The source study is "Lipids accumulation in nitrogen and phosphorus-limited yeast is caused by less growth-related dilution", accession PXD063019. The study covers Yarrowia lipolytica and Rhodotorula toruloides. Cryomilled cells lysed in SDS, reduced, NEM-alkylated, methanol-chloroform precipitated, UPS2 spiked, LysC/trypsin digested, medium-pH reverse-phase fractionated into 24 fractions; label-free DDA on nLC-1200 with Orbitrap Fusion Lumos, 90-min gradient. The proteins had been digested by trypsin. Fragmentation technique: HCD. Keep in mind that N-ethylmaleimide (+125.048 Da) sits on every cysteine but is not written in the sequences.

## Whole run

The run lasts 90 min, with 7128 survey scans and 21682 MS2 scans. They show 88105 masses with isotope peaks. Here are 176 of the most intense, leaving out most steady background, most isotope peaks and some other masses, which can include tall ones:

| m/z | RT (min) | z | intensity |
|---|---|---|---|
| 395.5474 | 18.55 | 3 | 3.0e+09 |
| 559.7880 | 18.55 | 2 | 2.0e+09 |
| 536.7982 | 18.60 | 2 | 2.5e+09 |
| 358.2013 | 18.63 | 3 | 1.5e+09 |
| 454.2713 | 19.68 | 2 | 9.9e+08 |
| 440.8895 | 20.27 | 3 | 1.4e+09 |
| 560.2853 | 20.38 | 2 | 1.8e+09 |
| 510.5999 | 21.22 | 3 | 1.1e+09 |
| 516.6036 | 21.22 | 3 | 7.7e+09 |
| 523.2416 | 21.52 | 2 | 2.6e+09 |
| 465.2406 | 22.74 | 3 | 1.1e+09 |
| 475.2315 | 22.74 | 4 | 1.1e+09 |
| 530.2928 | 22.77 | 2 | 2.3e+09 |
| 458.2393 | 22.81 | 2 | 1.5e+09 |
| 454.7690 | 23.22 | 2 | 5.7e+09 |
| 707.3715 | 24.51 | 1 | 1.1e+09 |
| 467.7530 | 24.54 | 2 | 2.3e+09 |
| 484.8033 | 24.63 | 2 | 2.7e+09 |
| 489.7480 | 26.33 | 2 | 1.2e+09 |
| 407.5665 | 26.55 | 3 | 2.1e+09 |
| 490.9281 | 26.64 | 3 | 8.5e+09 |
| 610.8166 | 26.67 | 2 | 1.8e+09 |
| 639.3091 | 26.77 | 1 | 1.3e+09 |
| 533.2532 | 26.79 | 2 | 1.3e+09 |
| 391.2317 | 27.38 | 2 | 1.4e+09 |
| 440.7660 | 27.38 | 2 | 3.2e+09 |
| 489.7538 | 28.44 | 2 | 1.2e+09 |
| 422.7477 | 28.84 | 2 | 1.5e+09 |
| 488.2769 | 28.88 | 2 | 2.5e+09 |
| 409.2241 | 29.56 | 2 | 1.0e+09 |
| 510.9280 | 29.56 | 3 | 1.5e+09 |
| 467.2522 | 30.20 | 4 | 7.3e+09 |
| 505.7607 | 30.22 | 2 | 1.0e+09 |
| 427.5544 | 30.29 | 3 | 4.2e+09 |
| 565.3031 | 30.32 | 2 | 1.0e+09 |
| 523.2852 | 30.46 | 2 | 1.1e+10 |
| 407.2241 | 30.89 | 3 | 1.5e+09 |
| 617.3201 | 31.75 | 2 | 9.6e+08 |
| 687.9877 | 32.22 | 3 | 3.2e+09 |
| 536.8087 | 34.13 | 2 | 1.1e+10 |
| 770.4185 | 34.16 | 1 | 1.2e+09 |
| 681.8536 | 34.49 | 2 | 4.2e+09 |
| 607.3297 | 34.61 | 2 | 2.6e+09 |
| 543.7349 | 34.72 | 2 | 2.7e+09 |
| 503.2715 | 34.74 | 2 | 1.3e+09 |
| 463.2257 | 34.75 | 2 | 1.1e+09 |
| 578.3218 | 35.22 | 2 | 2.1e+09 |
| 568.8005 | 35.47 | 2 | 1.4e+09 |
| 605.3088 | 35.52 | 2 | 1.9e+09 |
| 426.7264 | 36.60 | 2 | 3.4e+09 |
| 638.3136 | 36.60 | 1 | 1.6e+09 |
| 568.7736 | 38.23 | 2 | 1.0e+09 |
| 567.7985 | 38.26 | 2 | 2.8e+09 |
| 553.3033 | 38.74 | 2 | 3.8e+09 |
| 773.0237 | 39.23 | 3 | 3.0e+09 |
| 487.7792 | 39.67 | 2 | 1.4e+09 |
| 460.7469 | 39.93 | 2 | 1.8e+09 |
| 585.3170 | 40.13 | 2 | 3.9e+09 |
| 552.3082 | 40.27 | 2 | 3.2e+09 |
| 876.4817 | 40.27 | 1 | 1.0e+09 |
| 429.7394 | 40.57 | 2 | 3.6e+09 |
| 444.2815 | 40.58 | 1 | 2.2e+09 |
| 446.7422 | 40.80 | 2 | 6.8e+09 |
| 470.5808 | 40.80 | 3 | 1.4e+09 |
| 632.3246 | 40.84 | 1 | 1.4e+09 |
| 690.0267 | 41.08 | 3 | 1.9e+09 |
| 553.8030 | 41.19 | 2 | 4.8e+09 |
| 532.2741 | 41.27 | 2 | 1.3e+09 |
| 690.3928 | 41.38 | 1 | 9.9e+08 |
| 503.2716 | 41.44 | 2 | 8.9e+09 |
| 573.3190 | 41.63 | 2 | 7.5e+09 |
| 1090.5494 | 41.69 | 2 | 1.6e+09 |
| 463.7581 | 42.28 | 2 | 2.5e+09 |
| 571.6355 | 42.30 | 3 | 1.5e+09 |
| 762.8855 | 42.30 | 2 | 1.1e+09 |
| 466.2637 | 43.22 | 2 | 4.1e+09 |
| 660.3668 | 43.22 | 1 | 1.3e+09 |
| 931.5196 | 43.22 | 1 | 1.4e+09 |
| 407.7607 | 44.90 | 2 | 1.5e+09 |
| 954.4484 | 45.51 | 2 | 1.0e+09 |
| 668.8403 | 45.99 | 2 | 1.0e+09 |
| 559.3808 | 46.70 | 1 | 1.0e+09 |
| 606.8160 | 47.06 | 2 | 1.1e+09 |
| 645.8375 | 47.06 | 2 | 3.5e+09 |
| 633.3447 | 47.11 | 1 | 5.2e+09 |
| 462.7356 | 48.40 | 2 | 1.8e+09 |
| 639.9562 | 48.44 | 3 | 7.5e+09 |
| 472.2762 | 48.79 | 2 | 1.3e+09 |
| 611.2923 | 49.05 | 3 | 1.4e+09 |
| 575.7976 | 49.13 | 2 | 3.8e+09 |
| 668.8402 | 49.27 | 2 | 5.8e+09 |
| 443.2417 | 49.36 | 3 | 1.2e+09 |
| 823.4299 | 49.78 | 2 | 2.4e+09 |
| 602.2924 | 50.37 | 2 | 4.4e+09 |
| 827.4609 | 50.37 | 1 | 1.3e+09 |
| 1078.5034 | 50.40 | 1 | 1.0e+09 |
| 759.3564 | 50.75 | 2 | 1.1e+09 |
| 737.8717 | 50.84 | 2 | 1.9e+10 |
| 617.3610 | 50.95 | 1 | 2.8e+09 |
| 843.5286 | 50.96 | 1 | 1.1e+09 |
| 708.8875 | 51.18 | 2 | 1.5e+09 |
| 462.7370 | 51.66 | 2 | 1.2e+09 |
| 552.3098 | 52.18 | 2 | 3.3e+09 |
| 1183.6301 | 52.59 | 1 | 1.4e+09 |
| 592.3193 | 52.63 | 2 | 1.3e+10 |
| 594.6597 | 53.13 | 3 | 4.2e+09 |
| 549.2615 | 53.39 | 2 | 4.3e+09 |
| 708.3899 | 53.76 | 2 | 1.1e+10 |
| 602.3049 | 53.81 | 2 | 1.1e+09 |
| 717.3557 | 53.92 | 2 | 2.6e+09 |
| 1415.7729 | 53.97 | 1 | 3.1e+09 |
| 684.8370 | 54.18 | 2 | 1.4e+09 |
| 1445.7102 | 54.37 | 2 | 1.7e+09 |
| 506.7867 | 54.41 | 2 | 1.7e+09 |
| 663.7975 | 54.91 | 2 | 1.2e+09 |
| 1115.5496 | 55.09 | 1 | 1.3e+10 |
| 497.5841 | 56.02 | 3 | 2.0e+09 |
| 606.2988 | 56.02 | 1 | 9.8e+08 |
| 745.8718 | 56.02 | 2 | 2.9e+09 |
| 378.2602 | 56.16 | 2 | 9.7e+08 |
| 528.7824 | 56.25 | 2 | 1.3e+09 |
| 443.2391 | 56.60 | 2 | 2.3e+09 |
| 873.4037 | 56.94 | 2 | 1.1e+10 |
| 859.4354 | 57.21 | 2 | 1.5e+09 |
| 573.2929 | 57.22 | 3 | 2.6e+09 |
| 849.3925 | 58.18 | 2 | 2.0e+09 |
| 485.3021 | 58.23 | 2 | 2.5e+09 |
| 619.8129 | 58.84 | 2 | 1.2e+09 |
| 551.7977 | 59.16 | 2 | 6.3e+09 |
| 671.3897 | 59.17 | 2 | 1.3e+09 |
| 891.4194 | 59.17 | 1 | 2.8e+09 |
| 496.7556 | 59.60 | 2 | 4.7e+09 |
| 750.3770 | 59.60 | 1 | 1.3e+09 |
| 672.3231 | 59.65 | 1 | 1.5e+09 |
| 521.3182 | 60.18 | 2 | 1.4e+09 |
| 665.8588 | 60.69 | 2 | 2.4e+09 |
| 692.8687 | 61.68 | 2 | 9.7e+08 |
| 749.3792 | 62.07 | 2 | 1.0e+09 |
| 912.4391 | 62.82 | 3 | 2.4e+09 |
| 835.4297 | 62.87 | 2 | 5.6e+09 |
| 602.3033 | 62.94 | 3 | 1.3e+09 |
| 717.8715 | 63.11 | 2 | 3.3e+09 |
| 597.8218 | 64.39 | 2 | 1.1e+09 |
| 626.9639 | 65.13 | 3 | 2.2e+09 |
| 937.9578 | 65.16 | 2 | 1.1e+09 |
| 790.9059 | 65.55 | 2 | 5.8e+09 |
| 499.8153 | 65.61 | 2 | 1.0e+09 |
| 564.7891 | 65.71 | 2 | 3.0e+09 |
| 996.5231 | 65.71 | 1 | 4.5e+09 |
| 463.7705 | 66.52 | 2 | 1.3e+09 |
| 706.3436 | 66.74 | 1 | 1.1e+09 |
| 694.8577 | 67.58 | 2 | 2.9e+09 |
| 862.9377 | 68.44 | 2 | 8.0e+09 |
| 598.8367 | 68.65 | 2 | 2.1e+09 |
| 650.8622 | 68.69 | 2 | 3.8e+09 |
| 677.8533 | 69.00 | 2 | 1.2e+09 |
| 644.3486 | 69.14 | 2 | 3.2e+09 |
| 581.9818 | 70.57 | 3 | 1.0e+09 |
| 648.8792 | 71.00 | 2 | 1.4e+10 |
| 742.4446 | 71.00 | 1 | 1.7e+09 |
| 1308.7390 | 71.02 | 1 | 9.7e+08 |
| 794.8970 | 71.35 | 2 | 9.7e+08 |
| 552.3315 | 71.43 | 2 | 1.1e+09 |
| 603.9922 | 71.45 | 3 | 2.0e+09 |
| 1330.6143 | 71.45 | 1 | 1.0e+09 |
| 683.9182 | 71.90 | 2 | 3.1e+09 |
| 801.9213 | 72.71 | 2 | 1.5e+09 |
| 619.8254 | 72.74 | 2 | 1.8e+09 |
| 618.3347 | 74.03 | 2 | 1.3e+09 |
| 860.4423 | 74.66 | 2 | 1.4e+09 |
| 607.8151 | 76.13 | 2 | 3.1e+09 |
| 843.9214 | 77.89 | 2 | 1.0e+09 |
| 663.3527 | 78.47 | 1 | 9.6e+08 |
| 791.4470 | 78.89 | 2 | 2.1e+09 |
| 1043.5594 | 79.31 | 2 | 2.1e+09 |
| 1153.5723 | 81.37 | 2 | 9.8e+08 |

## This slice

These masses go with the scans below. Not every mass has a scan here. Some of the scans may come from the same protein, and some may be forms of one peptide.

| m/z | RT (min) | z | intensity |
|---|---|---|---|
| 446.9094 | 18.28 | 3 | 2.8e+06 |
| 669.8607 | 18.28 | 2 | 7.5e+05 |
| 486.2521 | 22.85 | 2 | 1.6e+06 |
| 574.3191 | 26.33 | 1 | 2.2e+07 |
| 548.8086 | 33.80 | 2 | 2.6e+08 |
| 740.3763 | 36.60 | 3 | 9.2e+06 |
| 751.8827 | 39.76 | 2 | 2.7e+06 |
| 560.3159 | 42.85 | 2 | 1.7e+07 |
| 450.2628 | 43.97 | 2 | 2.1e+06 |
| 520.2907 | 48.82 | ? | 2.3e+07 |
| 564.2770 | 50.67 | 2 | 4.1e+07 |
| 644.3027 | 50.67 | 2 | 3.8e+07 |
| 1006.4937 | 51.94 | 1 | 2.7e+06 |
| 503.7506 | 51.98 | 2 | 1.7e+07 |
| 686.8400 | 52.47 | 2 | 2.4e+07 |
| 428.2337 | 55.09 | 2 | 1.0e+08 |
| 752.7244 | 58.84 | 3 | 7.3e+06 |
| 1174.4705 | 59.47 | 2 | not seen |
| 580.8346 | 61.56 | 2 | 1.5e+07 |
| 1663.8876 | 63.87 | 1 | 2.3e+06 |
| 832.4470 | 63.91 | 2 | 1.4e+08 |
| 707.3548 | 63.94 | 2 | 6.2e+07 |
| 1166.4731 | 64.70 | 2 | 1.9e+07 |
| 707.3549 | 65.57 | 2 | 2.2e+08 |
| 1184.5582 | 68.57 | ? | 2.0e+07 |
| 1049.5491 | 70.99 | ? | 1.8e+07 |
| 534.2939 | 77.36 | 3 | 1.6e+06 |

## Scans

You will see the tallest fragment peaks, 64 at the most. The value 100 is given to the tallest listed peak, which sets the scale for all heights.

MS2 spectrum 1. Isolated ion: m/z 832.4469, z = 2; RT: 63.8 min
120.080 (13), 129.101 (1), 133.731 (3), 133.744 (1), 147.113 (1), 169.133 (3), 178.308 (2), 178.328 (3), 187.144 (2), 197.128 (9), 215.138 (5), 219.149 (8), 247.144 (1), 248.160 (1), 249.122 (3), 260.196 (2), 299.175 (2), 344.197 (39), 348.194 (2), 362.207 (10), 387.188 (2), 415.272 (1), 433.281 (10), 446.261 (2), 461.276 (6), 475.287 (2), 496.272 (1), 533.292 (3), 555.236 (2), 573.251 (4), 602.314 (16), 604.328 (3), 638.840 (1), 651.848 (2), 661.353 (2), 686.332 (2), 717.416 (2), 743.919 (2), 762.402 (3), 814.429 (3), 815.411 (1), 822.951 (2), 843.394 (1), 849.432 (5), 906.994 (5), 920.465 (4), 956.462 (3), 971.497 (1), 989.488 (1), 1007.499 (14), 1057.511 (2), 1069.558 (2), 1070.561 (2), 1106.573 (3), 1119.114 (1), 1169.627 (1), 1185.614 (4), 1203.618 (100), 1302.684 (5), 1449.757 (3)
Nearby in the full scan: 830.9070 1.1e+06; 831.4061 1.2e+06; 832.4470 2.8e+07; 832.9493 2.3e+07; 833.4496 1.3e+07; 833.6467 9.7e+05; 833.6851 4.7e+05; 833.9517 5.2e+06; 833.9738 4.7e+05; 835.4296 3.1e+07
ID: ITFVPVSASTGENLTK
Est. probability: 95%
Runners-up: ITFVPVSATSGENLTK - 5%
Peak labels for the first candidate:
120.080 → Imm-F
129.101 → y1-H2O
147.113 → y1
187.144 → a2
197.128 → b2-H2O
215.138 → b2
219.149 → FV-CO internal
247.144 → FV internal
248.160 → y2
249.122 → TF internal
344.197 → b3-H2O
348.194 → TFV internal
362.207 → b3
433.281 → a4
461.276 → b4
475.287 → y4
602.314 → y12^2
604.328 → y5
651.848 → y13^2
661.353 → y6
762.402 → y7
849.432 → y8
920.465 → y9
989.488 → y10-H2O
1007.499 → y10
1106.573 → y11
1185.614 → y12-H2O
1203.618 → y12
1302.684 → y13
1449.757 → y14

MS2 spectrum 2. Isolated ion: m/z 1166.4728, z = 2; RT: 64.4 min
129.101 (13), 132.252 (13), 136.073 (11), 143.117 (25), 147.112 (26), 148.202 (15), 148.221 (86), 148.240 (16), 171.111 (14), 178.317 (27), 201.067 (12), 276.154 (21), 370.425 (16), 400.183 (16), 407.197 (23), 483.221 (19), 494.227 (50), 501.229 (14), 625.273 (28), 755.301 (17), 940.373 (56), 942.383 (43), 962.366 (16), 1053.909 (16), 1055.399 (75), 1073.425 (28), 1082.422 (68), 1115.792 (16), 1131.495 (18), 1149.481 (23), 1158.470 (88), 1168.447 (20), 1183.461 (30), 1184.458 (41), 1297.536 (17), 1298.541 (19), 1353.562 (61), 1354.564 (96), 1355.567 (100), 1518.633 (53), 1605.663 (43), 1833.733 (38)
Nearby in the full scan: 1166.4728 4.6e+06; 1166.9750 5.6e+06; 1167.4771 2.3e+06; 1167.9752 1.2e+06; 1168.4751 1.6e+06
ID: GIGDGTCSYGLQDGEEMSMEK
Est. probability: 99%
Runners-up: none
Peak labels:
129.101 → y1-H2O
136.073 → Imm-Y
143.117 → a2
147.112 → y1
171.111 → b2
276.154 → y2
400.183 → b5
407.197 → y3
483.221 → b6-H2O
494.227 → y4
501.229 → b6
625.273 → y5
940.373 → y8
1055.399 → y9
1149.481 → b11
1183.461 → y10
1184.458 → y10 iso1
1353.562 → y12
1354.564 → y12 iso1
1355.567 → y12 iso2

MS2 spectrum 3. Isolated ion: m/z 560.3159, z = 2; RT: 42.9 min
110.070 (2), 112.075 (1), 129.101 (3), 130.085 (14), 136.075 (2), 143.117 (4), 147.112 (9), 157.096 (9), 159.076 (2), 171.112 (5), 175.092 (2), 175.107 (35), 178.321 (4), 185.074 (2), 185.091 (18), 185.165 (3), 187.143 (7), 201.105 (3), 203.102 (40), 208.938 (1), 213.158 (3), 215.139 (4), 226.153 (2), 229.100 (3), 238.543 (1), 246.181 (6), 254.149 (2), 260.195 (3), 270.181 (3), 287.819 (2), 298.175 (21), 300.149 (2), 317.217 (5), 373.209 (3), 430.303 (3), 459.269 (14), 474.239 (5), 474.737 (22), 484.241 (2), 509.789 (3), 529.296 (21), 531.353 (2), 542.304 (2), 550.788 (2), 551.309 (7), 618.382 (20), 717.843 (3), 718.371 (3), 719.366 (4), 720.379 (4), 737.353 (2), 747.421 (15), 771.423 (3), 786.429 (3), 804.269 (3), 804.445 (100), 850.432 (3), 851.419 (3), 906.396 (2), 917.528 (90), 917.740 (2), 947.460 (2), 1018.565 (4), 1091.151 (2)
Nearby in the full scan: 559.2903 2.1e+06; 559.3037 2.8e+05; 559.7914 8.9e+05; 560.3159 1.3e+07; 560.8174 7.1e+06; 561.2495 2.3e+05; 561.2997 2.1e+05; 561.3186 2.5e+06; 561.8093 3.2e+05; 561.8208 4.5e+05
ID: TTLGESTLAVK
Est. probability: 99%
Runners-up: none
Peak labels:
129.101 → y1-H2O
130.085 → y1-NH3
143.117 → LG-CO internal
147.112 → y1
171.112 → LG internal
175.107 → a2
185.091 → b2-H2O
187.143 → TL-CO internal
203.102 → b2
215.139 → TL internal
246.181 → y2
298.175 → b3-H2O
317.217 → y3
373.209 → b4
430.303 → y4
459.269 → y9^2
484.241 → b5-H2O
509.789 → y10^2
531.353 → y5
551.309 → prec-H2O^2
618.382 → y6
747.421 → y7
786.429 → y8-H2O
804.445 → y8
917.528 → y9
1018.565 → y10

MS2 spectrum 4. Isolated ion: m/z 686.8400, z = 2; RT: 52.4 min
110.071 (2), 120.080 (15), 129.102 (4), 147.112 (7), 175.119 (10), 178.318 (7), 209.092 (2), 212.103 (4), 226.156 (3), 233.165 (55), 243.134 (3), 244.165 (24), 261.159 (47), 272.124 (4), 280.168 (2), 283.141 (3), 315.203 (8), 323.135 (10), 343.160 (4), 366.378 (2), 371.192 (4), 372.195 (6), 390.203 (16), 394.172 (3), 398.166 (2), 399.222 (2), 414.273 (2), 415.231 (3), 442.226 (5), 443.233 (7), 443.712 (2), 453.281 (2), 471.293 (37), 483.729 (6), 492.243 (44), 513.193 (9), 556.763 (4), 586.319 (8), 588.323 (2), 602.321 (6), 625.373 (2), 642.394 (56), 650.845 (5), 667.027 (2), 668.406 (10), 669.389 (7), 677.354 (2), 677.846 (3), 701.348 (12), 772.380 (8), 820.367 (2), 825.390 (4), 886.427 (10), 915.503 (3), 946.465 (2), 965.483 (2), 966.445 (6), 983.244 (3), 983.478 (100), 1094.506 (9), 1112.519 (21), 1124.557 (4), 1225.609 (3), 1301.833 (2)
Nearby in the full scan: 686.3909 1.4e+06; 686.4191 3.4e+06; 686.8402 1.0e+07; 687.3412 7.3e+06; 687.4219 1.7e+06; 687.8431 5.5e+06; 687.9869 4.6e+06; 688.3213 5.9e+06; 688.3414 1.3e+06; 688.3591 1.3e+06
ID: FLEPNADDPLNK
Est. probability: 99%
Runners-up: none
Peak labels:
120.080 → Imm-F
129.102 → y1-H2O
147.112 → y1
212.103 → PN internal
233.165 → a2
243.134 → LE internal
261.159 → b2
283.141 → PNA internal
372.195 → b3-H2O
390.203 → b3
398.166 → PNAD internal
443.712 → y8^2
453.281 → y4-H2O
471.293 → y4
483.729 → y9-NH3^2
492.243 → y9^2
513.193 → PNADD internal
556.763 → y10^2
586.319 → y5
701.348 → y6
772.380 → y7
886.427 → y8
966.445 → y9-NH3
983.478 → y9
1094.506 → b10-H2O
1112.519 → b10
1225.609 → y11

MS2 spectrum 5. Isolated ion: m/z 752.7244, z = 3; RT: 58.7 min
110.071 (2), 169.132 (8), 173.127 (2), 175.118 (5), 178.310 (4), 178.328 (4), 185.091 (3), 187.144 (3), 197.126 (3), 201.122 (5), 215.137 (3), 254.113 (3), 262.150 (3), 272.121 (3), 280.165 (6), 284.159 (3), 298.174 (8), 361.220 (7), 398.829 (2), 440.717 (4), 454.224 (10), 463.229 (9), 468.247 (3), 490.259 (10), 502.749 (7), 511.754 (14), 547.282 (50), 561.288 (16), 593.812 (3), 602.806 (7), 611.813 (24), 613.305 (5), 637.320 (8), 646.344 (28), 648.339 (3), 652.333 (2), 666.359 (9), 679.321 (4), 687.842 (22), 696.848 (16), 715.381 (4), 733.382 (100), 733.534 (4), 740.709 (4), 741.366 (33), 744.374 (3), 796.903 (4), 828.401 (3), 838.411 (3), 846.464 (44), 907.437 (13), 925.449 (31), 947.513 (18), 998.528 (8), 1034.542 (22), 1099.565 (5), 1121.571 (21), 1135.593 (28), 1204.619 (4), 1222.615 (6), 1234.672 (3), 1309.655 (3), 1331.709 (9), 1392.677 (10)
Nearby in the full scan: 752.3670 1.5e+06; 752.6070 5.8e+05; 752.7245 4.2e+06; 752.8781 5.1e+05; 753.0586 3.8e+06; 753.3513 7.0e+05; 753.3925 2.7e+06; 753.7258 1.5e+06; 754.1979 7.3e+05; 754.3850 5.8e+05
ID: SLFHQQPSPVTSTISVGEVSR
Est. probability: 99%
Runners-up: none
Peak labels:
110.071 → Imm-H
169.132 → PV-CO internal
173.127 → a2
175.118 → y1
185.091 → PS internal
187.144 → TI-CO internal
197.126 → PV internal
201.122 → b2
215.137 → TI internal
262.150 → y2
280.165 → PVT-H2O internal
284.159 → SPV internal
298.174 → PVT internal
361.220 → y3
454.224 → b8-H2O^2
463.229 → b8^2
490.259 → y4
502.749 → b9-H2O^2
511.754 → b9^2
547.282 → y5
561.288 → b10^2
602.806 → b11-H2O^2
611.813 → b11^2
613.305 → b5
646.344 → y6
666.359 → y13^2
696.848 → b13-H2O^2
733.382 → y7
741.366 → b6
796.903 → b15-H2O^2
838.411 → b7
846.464 → y8
907.437 → b8-H2O
925.449 → b8
947.513 → y9
1034.542 → y10
1121.571 → b10
1135.593 → y11
1222.615 → b11
1309.655 → b12
1331.709 → y13
1392.677 → b13-H2O

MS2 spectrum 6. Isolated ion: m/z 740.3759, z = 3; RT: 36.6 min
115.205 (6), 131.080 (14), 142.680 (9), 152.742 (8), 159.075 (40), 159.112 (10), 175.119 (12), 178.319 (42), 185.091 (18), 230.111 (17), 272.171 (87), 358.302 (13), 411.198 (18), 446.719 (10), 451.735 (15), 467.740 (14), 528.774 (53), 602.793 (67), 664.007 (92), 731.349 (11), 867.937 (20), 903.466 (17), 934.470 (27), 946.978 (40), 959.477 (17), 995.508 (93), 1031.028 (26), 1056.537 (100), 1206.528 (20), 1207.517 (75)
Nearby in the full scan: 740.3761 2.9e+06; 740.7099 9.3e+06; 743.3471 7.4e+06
ID: SAAPSATQQAHLPGPSSQGVATR
Est. probability: 90%
Runners-up: none
Peak labels:
131.080 → a2
159.075 → b2
175.119 → y1
185.091 → PS internal
230.111 → b3
451.735 → y9^2
528.774 → y11^2
664.007 → y20^3
867.937 → y17^2
903.466 → y18^2
946.978 → y19^2
959.477 → y10
995.508 → y20^2
1031.028 → y21^2
1056.537 → y11

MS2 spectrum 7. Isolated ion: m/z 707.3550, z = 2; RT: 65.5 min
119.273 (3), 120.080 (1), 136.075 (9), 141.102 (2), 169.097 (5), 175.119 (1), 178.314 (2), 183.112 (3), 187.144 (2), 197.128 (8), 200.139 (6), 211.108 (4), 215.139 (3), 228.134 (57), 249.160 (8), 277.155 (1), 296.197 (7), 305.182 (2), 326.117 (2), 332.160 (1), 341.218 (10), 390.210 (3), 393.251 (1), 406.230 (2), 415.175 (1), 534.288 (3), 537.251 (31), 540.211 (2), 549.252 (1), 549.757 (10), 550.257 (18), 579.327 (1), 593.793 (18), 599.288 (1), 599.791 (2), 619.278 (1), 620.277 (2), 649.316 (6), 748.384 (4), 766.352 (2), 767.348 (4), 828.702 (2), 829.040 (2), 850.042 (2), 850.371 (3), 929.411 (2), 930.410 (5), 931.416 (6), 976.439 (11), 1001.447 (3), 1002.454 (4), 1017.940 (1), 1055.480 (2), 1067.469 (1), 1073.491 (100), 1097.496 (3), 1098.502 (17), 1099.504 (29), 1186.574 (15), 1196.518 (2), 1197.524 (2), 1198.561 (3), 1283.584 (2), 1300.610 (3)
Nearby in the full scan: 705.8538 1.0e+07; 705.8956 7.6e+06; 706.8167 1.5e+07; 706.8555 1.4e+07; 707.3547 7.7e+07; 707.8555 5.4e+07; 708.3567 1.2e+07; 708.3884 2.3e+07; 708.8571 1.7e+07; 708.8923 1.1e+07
ID: INLPCVDQTTGK
Est. probability: 99%
Runners-up: none
Peak labels:
200.139 → a2
211.108 → b2-NH3
228.134 → b2
305.182 → y3
326.117 → PC internal
341.218 → b3
406.230 → y4
534.288 → y5
537.251 → y9^2
540.211 → PCVD internal
593.793 → y10^2
649.316 → y6
748.384 → y7
976.439 → y8
1055.480 → y9-H2O
1073.491 → y9
1186.574 → y10
1283.584 → y11-NH3
1300.610 → y11

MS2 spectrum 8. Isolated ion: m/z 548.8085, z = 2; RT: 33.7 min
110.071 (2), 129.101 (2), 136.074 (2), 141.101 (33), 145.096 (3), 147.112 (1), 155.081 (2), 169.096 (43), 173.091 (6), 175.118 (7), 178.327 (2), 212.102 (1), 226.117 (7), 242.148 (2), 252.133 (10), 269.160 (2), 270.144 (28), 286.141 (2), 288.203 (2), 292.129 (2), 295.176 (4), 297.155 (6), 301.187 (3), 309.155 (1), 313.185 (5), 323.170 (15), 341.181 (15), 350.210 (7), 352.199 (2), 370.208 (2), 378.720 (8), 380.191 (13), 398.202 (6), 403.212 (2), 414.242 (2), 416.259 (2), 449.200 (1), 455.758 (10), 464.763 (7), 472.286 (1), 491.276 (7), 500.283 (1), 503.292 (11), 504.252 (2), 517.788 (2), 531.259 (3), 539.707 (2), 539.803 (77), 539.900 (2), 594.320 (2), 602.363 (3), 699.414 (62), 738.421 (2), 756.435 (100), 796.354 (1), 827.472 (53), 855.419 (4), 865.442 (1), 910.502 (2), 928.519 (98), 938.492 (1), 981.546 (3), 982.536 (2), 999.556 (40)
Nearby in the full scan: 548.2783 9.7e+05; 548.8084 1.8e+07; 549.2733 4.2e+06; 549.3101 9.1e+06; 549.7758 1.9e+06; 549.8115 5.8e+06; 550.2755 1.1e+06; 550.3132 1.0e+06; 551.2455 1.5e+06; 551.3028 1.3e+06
ID: PATAGPVSQLR
Est. probability: 99%
Runners-up: none
Peak labels:
141.101 → a2
145.096 → AT-CO internal
155.081 → GP internal
169.096 → b2
173.091 → AT internal
175.118 → y1
226.117 → AGP internal
242.148 → a3
252.133 → b3-H2O
270.144 → b3
288.203 → y2
313.185 → a4
323.170 → b4-H2O
341.181 → b4
350.210 → y6^2
370.208 → y7-NH3^2
378.720 → y7^2
380.191 → b5-H2O
398.202 → b5
414.242 → y8^2
416.259 → y3
455.758 → y9-H2O^2
464.763 → y9^2
491.276 → y10-H2O^2
500.283 → y10^2
503.292 → y4
539.803 → prec-H2O^2
594.320 → b7
602.363 → y5
699.414 → y6
738.421 → y7-H2O
756.435 → y7
827.472 → y8
910.502 → y9-H2O
928.519 → y9
981.546 → y10-H2O
982.536 → y10-NH3
999.556 → y10

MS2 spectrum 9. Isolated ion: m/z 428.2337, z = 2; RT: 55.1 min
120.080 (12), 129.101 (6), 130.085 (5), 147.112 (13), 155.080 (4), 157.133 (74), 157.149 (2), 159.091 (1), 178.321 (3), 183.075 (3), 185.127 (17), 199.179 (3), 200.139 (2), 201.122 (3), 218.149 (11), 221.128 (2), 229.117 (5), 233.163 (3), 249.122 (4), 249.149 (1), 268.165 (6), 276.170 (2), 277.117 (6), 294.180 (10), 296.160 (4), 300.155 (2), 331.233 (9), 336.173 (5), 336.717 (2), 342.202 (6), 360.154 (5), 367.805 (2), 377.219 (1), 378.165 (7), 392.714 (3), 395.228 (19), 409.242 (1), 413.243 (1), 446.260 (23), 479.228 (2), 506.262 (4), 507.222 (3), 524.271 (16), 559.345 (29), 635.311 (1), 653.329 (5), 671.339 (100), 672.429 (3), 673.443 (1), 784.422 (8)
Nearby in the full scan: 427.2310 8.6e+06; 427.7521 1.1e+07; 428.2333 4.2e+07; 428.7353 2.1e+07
ID: ALFETFK
Est. probability: 99%
Runners-up: none
Peak labels:
120.080 → Imm-F
129.101 → y1-H2O
130.085 → y1-NH3
147.112 → y1
157.133 → a2
185.127 → b2
221.128 → TF-CO internal
249.122 → TF internal
276.170 → y2-H2O
277.117 → FE internal
294.180 → y2
336.173 → y5^2
360.154 → FET-H2O internal
377.219 → y3-H2O
378.165 → FET internal
392.714 → y6^2
395.228 → y3
506.262 → y4-H2O
524.271 → y4
653.329 → y5-H2O
671.339 → y5
784.422 → y6

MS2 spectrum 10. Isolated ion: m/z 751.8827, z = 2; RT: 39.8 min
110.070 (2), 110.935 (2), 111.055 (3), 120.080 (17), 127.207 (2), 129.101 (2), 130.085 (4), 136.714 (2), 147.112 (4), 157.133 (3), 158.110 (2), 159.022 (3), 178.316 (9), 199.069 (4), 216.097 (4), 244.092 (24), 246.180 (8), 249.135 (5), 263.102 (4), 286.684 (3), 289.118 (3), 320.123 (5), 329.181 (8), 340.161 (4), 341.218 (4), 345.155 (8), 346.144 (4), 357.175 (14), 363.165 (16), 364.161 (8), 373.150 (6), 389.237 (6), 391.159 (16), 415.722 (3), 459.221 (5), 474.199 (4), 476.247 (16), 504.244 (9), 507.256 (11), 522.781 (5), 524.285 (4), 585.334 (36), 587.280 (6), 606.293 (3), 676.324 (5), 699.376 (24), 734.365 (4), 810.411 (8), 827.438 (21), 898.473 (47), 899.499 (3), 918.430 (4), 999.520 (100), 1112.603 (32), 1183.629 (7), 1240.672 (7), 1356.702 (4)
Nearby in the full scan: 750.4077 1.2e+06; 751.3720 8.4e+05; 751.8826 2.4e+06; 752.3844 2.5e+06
ID: FN[+0.9840]GAITAQNPNQVK
Est. probability: 98%
Runners-up: none
Peak labels:
120.080 → Imm-F
129.101 → y1-H2O
130.085 → y1-NH3
147.112 → y1
244.092 → N[+0.9840]GA internal
246.180 → y2
263.102 → b2
320.123 → b3
340.161 → QNP internal
357.175 → N[+0.9840]GAI internal
363.165 → a4
373.150 → b4-H2O
391.159 → b4
476.247 → a5
504.244 → b5
585.334 → y5
587.280 → b6-H2O
676.324 → b7
699.376 → y6
810.411 → y7-NH3
827.438 → y7
898.473 → y8
918.430 → b9
999.520 → y9
1112.603 → y10
1183.629 → y11
1240.672 → y12

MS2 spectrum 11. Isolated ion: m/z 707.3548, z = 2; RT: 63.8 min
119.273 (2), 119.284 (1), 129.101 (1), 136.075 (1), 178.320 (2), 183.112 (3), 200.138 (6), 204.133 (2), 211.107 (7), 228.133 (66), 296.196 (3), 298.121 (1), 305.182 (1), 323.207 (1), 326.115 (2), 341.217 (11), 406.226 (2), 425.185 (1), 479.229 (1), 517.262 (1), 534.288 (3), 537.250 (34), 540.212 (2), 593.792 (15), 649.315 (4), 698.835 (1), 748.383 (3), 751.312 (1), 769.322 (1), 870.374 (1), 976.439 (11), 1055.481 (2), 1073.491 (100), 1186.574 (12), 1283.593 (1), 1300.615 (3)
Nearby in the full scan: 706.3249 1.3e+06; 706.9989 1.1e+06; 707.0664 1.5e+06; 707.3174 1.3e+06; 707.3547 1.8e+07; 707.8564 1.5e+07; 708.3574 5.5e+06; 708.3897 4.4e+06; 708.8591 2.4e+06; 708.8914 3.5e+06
Same precursor as scan 7, but 2 min earlier. Shared peaks include that scan's y6, y7, y8, y9, y9^2, y10, y10^2 and y11.
ID: INLPCVDQTTGK
Est. probability: 99%
Runners-up: none
Peak labels:
129.101 → y1-H2O
200.138 → a2
204.133 → y2
211.107 → b2-NH3
228.133 → b2
298.121 → PC-CO internal
305.182 → y3
323.207 → b3-H2O
326.115 → PC internal
341.217 → b3
406.226 → y4
425.185 → PCV internal
517.262 → y5-NH3
534.288 → y5
537.250 → y9^2
540.212 → PCVD internal
593.792 → y10^2
649.315 → y6
698.835 → prec-NH3^2
748.383 → y7
769.322 → PCVDQT internal
976.439 → y8
1055.481 → y9-H2O
1073.491 → y9
1186.574 → y10
1283.593 → y11-NH3
1300.615 → y11

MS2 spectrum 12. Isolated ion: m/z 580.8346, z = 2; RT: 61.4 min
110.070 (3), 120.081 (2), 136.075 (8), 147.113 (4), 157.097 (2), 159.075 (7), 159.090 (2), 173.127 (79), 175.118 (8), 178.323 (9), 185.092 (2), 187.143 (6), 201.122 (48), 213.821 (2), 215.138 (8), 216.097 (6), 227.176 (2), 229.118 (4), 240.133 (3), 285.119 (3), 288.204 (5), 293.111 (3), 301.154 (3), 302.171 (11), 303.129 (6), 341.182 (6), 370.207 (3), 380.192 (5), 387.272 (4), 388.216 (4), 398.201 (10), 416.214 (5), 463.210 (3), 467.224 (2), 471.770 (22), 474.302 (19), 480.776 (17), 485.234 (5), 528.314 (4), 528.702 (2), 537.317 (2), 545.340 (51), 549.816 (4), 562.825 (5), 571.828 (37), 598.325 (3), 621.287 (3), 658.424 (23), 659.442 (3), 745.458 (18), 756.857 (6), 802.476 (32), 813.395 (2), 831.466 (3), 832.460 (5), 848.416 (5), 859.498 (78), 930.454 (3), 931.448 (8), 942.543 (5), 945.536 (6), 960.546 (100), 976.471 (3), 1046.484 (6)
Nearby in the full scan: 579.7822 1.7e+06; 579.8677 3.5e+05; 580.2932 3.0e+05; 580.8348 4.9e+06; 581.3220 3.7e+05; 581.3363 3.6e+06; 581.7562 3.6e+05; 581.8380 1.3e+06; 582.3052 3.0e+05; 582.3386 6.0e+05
ID: SLTGGSIASVLR
Est. probability: 99%
Runners-up: none
Peak labels:
159.075 → TG internal
173.127 → a2
175.118 → y1
187.143 → LT-CO internal
201.122 → b2
215.138 → LT internal
216.097 → TGG internal
288.204 → y2
302.171 → b3
303.129 → TGGS internal
341.182 → b4-H2O
387.272 → y3
388.216 → a5
398.201 → b5-H2O
416.214 → b5
471.770 → y10-H2O^2
474.302 → y4
480.776 → y10^2
485.234 → b6-H2O
528.314 → y5-NH3
537.317 → y11^2
545.340 → y5
571.828 → prec-H2O^2
598.325 → b7-H2O
658.424 → y6
745.458 → y7
802.476 → y8
859.498 → y9
942.543 → y10-H2O
960.546 → y10

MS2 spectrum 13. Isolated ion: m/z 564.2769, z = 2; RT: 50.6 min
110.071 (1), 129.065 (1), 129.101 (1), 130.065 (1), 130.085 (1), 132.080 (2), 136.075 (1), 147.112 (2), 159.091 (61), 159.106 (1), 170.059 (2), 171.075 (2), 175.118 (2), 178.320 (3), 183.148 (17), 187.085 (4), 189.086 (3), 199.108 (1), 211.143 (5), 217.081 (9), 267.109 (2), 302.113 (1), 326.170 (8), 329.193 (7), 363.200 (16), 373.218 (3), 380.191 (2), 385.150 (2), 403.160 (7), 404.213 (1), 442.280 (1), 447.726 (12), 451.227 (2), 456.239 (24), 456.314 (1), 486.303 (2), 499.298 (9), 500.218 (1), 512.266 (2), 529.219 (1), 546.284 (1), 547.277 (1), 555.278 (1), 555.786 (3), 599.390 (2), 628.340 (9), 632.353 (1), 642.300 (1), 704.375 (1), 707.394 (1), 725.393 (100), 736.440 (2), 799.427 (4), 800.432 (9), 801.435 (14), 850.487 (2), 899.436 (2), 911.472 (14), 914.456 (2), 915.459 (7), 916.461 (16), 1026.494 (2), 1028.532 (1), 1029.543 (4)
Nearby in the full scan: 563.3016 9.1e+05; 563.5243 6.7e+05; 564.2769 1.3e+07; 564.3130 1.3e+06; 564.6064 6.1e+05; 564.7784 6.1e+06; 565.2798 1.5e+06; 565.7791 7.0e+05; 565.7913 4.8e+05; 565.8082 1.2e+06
ID: TDWPEGIGPR
Est. probability: 99%
Runners-up: none
Peak labels:
159.091 → Imm-W
175.118 → y1
189.086 → a2
217.081 → b2
302.113 → DW internal
329.193 → y3
363.200 → y7^2
385.150 → b3-H2O
403.160 → b3
442.280 → y4
447.726 → y8-NH3^2
456.239 → y8^2
499.298 → y5
500.218 → b4
628.340 → y6
725.393 → y7
911.472 → y8
1026.494 → y9

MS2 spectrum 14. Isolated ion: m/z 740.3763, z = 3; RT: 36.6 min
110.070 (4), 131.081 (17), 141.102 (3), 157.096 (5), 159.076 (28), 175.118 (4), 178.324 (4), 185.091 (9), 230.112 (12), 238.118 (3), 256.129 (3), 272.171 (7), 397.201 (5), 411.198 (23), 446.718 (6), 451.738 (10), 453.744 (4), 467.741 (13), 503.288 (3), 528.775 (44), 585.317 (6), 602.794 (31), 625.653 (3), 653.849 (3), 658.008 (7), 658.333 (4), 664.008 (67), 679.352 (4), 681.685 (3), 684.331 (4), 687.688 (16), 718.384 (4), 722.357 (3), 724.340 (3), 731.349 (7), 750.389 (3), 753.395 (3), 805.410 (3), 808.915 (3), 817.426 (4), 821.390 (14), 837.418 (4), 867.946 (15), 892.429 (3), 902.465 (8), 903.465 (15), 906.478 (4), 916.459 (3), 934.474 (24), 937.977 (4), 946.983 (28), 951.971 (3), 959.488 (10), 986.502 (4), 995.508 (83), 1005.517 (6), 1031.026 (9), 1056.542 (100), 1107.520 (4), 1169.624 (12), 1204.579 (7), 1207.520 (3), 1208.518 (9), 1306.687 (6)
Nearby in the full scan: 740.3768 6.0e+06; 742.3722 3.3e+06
The same precursor as scan 6 and at about the same time. The peaks in common include that scan's y11, y11^2, y17^2, y18^2, y19^2, y20^2, y20^3 and y21^2.
ID: SAAPSATQQAHLPGPSSQGVATR
Est. probability: 99%
Runners-up: none
Peak labels:
110.070 → Imm-H
131.081 → a2
157.096 → GV internal
159.076 → b2
175.118 → y1
185.091 → PS internal
230.112 → b3
238.118 → APS-H2O internal
256.129 → APS internal
451.738 → y9^2
503.288 → y5
528.775 → y11^2
585.317 → y12^2
653.849 → y13^2
664.008 → y20^3
687.688 → y21^3
718.384 → y7
753.395 → y15^2
805.410 → y8
808.915 → y16-NH3^2
817.426 → y16^2
867.946 → y17^2
902.465 → y9
903.465 → y18^2
937.977 → y19-H2O^2
946.983 → y19^2
959.488 → y10
986.502 → y20-H2O^2
995.508 → y20^2
1031.026 → y21^2
1056.542 → y11
1169.624 → y12
1306.687 → y13

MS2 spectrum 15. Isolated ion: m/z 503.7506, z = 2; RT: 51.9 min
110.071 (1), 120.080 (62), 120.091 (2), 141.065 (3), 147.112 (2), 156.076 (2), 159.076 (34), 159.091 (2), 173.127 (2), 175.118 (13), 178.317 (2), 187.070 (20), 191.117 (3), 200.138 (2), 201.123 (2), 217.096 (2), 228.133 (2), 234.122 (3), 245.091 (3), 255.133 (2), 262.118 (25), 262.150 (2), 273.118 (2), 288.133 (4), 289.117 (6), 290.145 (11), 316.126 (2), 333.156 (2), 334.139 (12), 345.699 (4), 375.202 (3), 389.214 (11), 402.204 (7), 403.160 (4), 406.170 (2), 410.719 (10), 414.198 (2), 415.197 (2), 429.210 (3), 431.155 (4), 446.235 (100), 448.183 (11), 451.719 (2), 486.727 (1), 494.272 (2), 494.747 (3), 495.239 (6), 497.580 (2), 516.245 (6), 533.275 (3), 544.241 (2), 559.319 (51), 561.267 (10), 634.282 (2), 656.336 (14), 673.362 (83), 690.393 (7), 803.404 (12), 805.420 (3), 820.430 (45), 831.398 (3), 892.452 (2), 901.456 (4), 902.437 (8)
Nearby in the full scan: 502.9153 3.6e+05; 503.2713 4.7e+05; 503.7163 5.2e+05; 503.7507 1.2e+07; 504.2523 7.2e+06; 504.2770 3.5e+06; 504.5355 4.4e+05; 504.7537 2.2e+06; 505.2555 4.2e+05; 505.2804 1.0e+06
ID: DAFNLGVDR
Est. probability: 99%
Runners-up: none
Peak labels:
120.080 → Imm-F
159.076 → a2
175.118 → y1
187.070 → b2
200.138 → NL-CO internal
228.133 → NL internal
234.122 → FN-CO internal
262.118 → FN internal
273.118 → y2-NH3
290.145 → y2
316.126 → b3-H2O
333.156 → AFN internal
334.139 → b3
375.202 → FNL internal
389.214 → y3
402.204 → y7-NH3^2
410.719 → y7^2
429.210 → y4-NH3
431.155 → b4-NH3
446.235 → y4
448.183 → b4
494.747 → prec-H2O^2
495.239 → prec-NH3^2
533.275 → a5
544.241 → b5-NH3
559.319 → y5
561.267 → b5
656.336 → y6-NH3
673.362 → y6
803.404 → y7-NH3
820.430 → y7

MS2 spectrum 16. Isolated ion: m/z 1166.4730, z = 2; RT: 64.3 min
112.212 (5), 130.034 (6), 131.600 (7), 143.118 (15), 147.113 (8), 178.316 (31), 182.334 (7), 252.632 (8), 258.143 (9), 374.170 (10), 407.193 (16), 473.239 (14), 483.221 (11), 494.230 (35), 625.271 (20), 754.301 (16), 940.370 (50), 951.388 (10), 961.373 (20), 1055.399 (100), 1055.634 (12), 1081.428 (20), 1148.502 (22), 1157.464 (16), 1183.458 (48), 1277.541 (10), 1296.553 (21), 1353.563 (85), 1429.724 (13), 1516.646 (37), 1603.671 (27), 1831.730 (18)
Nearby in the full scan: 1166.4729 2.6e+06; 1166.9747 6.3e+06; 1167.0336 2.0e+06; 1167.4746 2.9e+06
Same precursor as scan 2 and at about the same time. Recurring here: scan 2's y1, y3, y4, y5, y8, y9, y10 and y12.
ID: GIGDGTCSYGLQDGEEMSMEK
Est. probability: 99%
Runners-up: none
Peak labels:
143.118 → a2
147.113 → y1
258.143 → y2-H2O
407.193 → y3
483.221 → b6-H2O
494.230 → y4
625.271 → y5
754.301 → y6
940.370 → y8
961.373 → b9-H2O
1055.399 → y9
1081.428 → y19^2
1157.464 → prec-H2O^2
1183.458 → y10
1277.541 → b12
1296.553 → y11
1353.563 → y12
1516.646 → y13
1603.671 → y14
1831.730 → y15

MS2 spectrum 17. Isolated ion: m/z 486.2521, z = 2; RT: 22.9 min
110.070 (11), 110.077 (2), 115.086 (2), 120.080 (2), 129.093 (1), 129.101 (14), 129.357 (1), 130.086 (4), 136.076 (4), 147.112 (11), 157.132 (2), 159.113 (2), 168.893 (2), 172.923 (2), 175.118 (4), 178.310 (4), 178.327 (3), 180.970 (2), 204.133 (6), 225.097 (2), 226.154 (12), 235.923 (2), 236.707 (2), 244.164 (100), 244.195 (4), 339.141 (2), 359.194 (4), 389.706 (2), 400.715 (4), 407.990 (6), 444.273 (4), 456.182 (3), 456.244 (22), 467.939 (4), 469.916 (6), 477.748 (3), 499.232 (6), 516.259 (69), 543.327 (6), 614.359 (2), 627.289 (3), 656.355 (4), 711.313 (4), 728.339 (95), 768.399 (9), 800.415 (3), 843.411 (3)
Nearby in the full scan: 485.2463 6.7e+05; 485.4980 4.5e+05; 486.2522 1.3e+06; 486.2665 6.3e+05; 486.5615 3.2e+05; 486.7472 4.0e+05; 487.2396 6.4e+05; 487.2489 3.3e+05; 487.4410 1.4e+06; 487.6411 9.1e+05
ID: RMLDPDPK
Est. probability: 85%
Runners-up: something else - 15%
Peak labels:
129.101 → y1-H2O
130.086 → y1-NH3
147.112 → y1
226.154 → y2-H2O
244.164 → y2
359.194 → y3
456.244 → y4
499.232 → b4-NH3
516.259 → b4
711.313 → b6-NH3
728.339 → b6

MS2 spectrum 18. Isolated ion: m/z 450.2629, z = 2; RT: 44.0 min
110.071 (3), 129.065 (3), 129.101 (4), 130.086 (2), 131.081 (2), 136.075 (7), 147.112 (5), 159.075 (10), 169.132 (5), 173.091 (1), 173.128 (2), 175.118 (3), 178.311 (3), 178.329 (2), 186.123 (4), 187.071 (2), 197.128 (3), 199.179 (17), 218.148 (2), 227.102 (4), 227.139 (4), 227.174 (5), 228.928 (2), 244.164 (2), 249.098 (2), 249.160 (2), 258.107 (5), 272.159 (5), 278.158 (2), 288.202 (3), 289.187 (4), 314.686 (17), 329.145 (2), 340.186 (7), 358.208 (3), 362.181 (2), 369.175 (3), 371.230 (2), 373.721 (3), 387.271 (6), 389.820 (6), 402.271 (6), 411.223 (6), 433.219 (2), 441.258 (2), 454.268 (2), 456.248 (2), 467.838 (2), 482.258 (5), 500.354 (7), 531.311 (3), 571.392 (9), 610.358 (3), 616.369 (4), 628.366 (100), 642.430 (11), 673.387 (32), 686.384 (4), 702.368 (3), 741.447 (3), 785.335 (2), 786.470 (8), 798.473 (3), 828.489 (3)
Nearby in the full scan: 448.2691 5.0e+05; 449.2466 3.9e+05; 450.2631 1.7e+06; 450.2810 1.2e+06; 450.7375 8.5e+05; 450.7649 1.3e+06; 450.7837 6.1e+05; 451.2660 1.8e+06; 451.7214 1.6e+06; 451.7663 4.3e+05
ID: TGIPELAAK
Est. probability: 99%
Runners-up: none
Peak labels:
129.101 → y1-H2O
130.086 → y1-NH3
131.081 → a2
147.112 → y1
159.075 → b2
218.148 → y2
227.102 → PE internal
244.164 → a3
272.159 → b3
289.187 → y3
314.686 → y6^2
340.186 → IPE internal
371.230 → y7^2
402.271 → y4
411.223 → PELA internal
441.258 → prec-H2O^2
482.258 → PELAA internal
531.311 → y5
610.358 → y6-H2O
628.366 → y6
741.447 → y7
798.473 → y8
Further peaks fit a co-eluting peptide: AGEAALVLR [z=2] - b2 129.065, y1 175.118, b3 258.107, y2 288.202, b4 329.145, y3 387.271, y4 500.354, y5 571.392, y6 642.430, y8 828.489

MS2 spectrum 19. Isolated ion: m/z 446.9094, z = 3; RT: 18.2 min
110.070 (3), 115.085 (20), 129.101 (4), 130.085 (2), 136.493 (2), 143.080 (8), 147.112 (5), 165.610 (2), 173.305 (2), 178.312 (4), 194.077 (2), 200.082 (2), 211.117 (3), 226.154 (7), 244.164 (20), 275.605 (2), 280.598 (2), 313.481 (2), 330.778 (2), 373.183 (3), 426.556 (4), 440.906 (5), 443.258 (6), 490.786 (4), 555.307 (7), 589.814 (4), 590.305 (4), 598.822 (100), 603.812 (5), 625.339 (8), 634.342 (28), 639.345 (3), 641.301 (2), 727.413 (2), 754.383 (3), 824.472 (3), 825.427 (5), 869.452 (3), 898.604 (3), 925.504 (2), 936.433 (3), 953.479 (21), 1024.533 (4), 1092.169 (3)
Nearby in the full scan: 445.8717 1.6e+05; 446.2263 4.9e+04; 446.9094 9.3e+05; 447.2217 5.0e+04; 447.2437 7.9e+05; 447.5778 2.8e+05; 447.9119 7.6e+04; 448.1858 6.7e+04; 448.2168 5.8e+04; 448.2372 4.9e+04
ID: AASERPNGIAQPK
Est. probability: 99%
Runners-up: none
Peak labels:
115.085 → a2
129.101 → y1-H2O
130.085 → y1-NH3
143.080 → b2
147.112 → y1
226.154 → y2-H2O
244.164 → y2
373.183 → SER internal
440.906 → prec-H2O^3
443.258 → y4
490.786 → y9^2
555.307 → y10^2
589.814 → y11-H2O^2
590.305 → y11-NH3^2
598.822 → y11^2
625.339 → y12-H2O^2
634.342 → y12^2
727.413 → y7
824.472 → y8

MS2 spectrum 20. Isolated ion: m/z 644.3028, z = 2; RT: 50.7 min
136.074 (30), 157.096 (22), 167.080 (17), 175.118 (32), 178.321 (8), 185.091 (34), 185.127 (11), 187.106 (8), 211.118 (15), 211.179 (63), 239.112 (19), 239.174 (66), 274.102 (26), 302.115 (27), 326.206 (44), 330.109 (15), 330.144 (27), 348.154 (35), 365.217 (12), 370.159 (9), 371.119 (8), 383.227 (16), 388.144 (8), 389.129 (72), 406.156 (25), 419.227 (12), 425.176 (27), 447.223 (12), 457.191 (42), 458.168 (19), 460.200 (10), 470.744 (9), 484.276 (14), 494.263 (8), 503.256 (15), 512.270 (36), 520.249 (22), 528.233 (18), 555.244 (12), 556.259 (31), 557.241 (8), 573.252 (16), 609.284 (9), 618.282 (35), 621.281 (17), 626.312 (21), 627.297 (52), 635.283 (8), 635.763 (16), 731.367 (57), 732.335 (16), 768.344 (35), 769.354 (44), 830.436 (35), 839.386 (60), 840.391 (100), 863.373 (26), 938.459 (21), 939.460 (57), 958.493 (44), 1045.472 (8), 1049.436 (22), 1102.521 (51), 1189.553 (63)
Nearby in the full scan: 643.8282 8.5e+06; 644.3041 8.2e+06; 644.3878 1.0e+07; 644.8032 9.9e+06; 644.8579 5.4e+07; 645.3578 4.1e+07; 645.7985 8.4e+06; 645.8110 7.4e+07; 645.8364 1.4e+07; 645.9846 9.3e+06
ID: TCQVLDAAADR
Est. probability: 99%
Runners-up: none
Peak labels:
175.118 → y1
302.115 → a2
330.109 → b2
458.168 → b3
470.744 → y9-H2O^2
503.256 → y5
557.241 → b4
618.282 → y6
731.367 → y7
830.436 → y8
958.493 → y9

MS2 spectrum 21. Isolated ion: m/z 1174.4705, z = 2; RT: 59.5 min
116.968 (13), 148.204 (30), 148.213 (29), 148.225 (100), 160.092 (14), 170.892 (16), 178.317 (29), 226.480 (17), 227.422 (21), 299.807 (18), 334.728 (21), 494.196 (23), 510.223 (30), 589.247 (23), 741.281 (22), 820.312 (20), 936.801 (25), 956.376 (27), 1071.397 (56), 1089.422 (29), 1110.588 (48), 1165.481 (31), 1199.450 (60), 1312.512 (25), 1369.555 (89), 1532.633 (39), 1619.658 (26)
Relative to scan 16, the neutral mass is about 15.99 Da heavier. Shifted by that mass: scan 16's y4 to 510.223, y8 to 956.376, y9 to 1071.397, y10 to 1199.450, y12 to 1369.555.
ID: GIGDGTCSYGLQDGEEMSM[+15.9949]EK
Est. probability: 85%
Runners-up: something else - 15%
Peak labels:
510.223 → y4
956.376 → y8
1071.397 → y9
1089.422 → y19^2
1165.481 → prec-H2O^2
1199.450 → y10
1369.555 → y12
1532.633 → y13
1619.658 → y14

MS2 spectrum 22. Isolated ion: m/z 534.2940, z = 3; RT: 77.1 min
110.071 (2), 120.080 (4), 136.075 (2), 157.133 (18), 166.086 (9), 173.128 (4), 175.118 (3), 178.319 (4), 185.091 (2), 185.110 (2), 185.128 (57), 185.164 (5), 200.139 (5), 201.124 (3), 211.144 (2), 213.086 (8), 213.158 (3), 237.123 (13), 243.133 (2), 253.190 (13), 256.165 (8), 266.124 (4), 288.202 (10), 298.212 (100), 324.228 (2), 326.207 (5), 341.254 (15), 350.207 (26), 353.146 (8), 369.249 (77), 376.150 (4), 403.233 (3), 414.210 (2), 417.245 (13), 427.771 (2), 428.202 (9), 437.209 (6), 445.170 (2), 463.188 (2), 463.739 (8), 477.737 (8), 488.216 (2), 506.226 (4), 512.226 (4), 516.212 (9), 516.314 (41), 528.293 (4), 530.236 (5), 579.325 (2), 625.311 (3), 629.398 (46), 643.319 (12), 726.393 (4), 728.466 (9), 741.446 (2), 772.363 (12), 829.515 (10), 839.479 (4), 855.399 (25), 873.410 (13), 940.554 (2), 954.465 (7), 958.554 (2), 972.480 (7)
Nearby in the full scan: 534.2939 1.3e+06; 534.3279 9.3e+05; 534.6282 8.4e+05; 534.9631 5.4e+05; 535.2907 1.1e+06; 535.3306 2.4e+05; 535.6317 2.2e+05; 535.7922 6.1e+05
ID: HQYTLETVLVELR
Est. probability: 99%
Runners-up: none
Peak labels:
110.071 → Imm-H
136.075 → Imm-Y
175.118 → y1
266.124 → b2
288.202 → y2
417.245 → y3
428.202 → b7-H2O^2
437.209 → b7^2
477.737 → b8-H2O^2
512.226 → b4-H2O
516.314 → y4
528.293 → prec-H2O^3
530.236 → b4
625.311 → b5-H2O
629.398 → y5
643.319 → b5
728.466 → y6
772.363 → b6
829.515 → y7
855.399 → b7-H2O
873.410 → b7
940.554 → y8-H2O
954.465 → b8-H2O
958.554 → y8
972.480 → b8

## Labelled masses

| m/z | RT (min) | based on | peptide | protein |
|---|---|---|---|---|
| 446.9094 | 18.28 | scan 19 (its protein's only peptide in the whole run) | AASERPNGIAQPK | Proteophosphoglycan ppg4 (A0A0K3CB23) (rests on one peptide) |
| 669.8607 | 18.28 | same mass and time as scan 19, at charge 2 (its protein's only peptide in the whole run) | AASERPNGIAQPK | Proteophosphoglycan ppg4 (A0A0K3CB23) (rests on one peptide) |
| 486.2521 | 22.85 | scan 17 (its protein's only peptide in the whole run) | RMLDPDPK | non-specific serine/threonine protein kinase (A0A0K3CLW8) (rests on one peptide) |
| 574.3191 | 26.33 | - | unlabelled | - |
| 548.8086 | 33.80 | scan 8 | PATAGPVSQLR | Elongation factor 1 alpha-like protein (A0A0K3CGA3) |
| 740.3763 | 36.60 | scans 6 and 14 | SAAPSATQQAHLPGPSSQGVATR | BY PROTMAP: gi|342319617|gb|EGU11564.1| putative Cyclin binding protein [Rhodotorula glutinis ATCC 204091] (A0A0K3CJJ1) |
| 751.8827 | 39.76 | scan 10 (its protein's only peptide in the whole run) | FN[+0.9840]GAITAQNPNQVK | BY PROTMAP: gi|472585888|gb|EMS23430.1| mRNA transport regulator (Mtr10) [Rhodosporidium toruloides NP11] gi|647395713|emb|CDR37357.1| RHTO0S02e13872g1_1 [Rhodosporidium toruloides] (A0A0K3CHJ2) (rests on one peptide) |
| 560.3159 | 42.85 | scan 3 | TTLGESTLAVK | Proteophosphoglycan ppg4 (A0A0K3CHH3) |
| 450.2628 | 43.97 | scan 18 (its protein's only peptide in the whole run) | TGIPELAAK | BY PROTMAP: gi|647399248|emb|CDR43813.1| RHTO0S08e06194g1_1 [Rhodosporidium toruloides] (A0A0K3CDV5) (rests on one peptide) |
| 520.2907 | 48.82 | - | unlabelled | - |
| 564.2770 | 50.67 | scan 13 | TDWPEGIGPR | BY PROTMAP: gi|342319617|gb|EGU11564.1| putative Cyclin binding protein [Rhodotorula glutinis ATCC 204091] (A0A0K3CJJ1) |
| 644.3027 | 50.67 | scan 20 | TCQVLDAAADR | Splicing factor Cactin (A0A0K3C928) |
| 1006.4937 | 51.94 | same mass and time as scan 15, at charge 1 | DAFNLGVDR | Proteophosphoglycan ppg4 (A0A0K3CHH3) |
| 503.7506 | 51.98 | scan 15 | DAFNLGVDR | Proteophosphoglycan ppg4 (A0A0K3CHH3) |
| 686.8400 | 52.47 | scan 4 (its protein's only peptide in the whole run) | FLEPNADDPLNK | NEDD8-conjugating enzyme UBC12 (A0A0K3CHC2) (rests on one peptide) |
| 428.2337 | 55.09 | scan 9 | ALFETFK | Proteophosphoglycan ppg4 (A0A0K3CHH3) |
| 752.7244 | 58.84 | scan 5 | SLFHQQPSPVTSTISVGEVSR | BY PROTMAP: gi|342319617|gb|EGU11564.1| putative Cyclin binding protein [Rhodotorula glutinis ATCC 204091] (A0A0K3CJJ1) |
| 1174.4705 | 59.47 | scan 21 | GIGDGTCSYGLQDGEEMSM[+15.9949]EK | BY PROTMAP: gi|472582001|gb|EMS19709.1| ubiquitin-conjugating enzyme E2 variant [Rhodosporidium toruloides NP11] gi|647395050|emb|CDR36286.1| RHTO0S01e18316g1_1 [Rhodosporidium toruloides] (A0A0K3CCS3) |
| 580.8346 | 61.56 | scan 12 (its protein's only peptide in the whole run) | SLTGGSIASVLR | BY PROTMAP: gi|342320005|gb|EGU11949.1| Proteophosphoglycan 5 [Rhodotorula glutinis ATCC 204091] (A0A0K3CIU0) (rests on one peptide) |
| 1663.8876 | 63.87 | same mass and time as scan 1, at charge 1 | ITFVPVSASTGENLTK | Elongation factor 1 alpha-like protein (A0A0K3CGA3) |
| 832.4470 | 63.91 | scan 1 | ITFVPVSASTGENLTK | Elongation factor 1 alpha-like protein (A0A0K3CGA3) |
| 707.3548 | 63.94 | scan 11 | INLPCVDQTTGK | BY PROTMAP: gi|472582001|gb|EMS19709.1| ubiquitin-conjugating enzyme E2 variant [Rhodosporidium toruloides NP11] gi|647395050|emb|CDR36286.1| RHTO0S01e18316g1_1 [Rhodosporidium toruloides] (A0A0K3CCS3) |
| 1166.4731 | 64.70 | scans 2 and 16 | GIGDGTCSYGLQDGEEMSMEK | BY PROTMAP: gi|472582001|gb|EMS19709.1| ubiquitin-conjugating enzyme E2 variant [Rhodosporidium toruloides NP11] gi|647395050|emb|CDR36286.1| RHTO0S01e18316g1_1 [Rhodosporidium toruloides] (A0A0K3CCS3) |
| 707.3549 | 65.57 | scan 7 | INLPCVDQTTGK | BY PROTMAP: gi|472582001|gb|EMS19709.1| ubiquitin-conjugating enzyme E2 variant [Rhodosporidium toruloides NP11] gi|647395050|emb|CDR36286.1| RHTO0S01e18316g1_1 [Rhodosporidium toruloides] (A0A0K3CCS3) |
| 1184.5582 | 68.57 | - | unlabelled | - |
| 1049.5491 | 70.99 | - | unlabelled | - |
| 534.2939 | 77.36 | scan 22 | HQYTLETVLVELR | BY PROTMAP: gi|472582001|gb|EMS19709.1| ubiquitin-conjugating enzyme E2 variant [Rhodosporidium toruloides NP11] gi|647395050|emb|CDR36286.1| RHTO0S01e18316g1_1 [Rhodosporidium toruloides] (A0A0K3CCS3) |

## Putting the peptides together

- Scans 1 and 8: 2 peptides of Elongation factor 1 alpha-like protein (FGENESH: predicted gene_6.338, A0A0K3CGA3). These scans cover residues 219-229 and 459-474 of its 714 residues.
- Scans 2, 7, 11, 16, 21 and 22: 3 peptides of BY PROTMAP: gi|472582001|gb|EMS19709.1| ubiquitin-conjugating enzyme E2 variant [Rhodosporidium toruloides NP11] gi|647395050|emb|CDR36286.1| RHTO0S01e18316g1_1 [Rhodosporidium toruloides] (FGENESH: predicted gene_1.827, A0A0K3CCS3). These scans cover residues 20-40, 81-92 and 106-118 of its 138 residues.
- Scans 3, 9 and 15: 3 peptides of Proteophosphoglycan ppg4 (FGENESH: predicted gene_7.318, A0A0K3CHH3). These scans cover residues 830-840, 962-970 and 1132-1138 of its 1322 residues.
- Scans 5, 6, 13 and 14: 3 peptides of BY PROTMAP: gi|342319617|gb|EGU11564.1| putative Cyclin binding protein [Rhodotorula glutinis ATCC 204091] (FGENESH: predicted gene_6.109, A0A0K3CJJ1). These scans cover residues 56-78, 778-787 and 857-877 of its 2193 residues.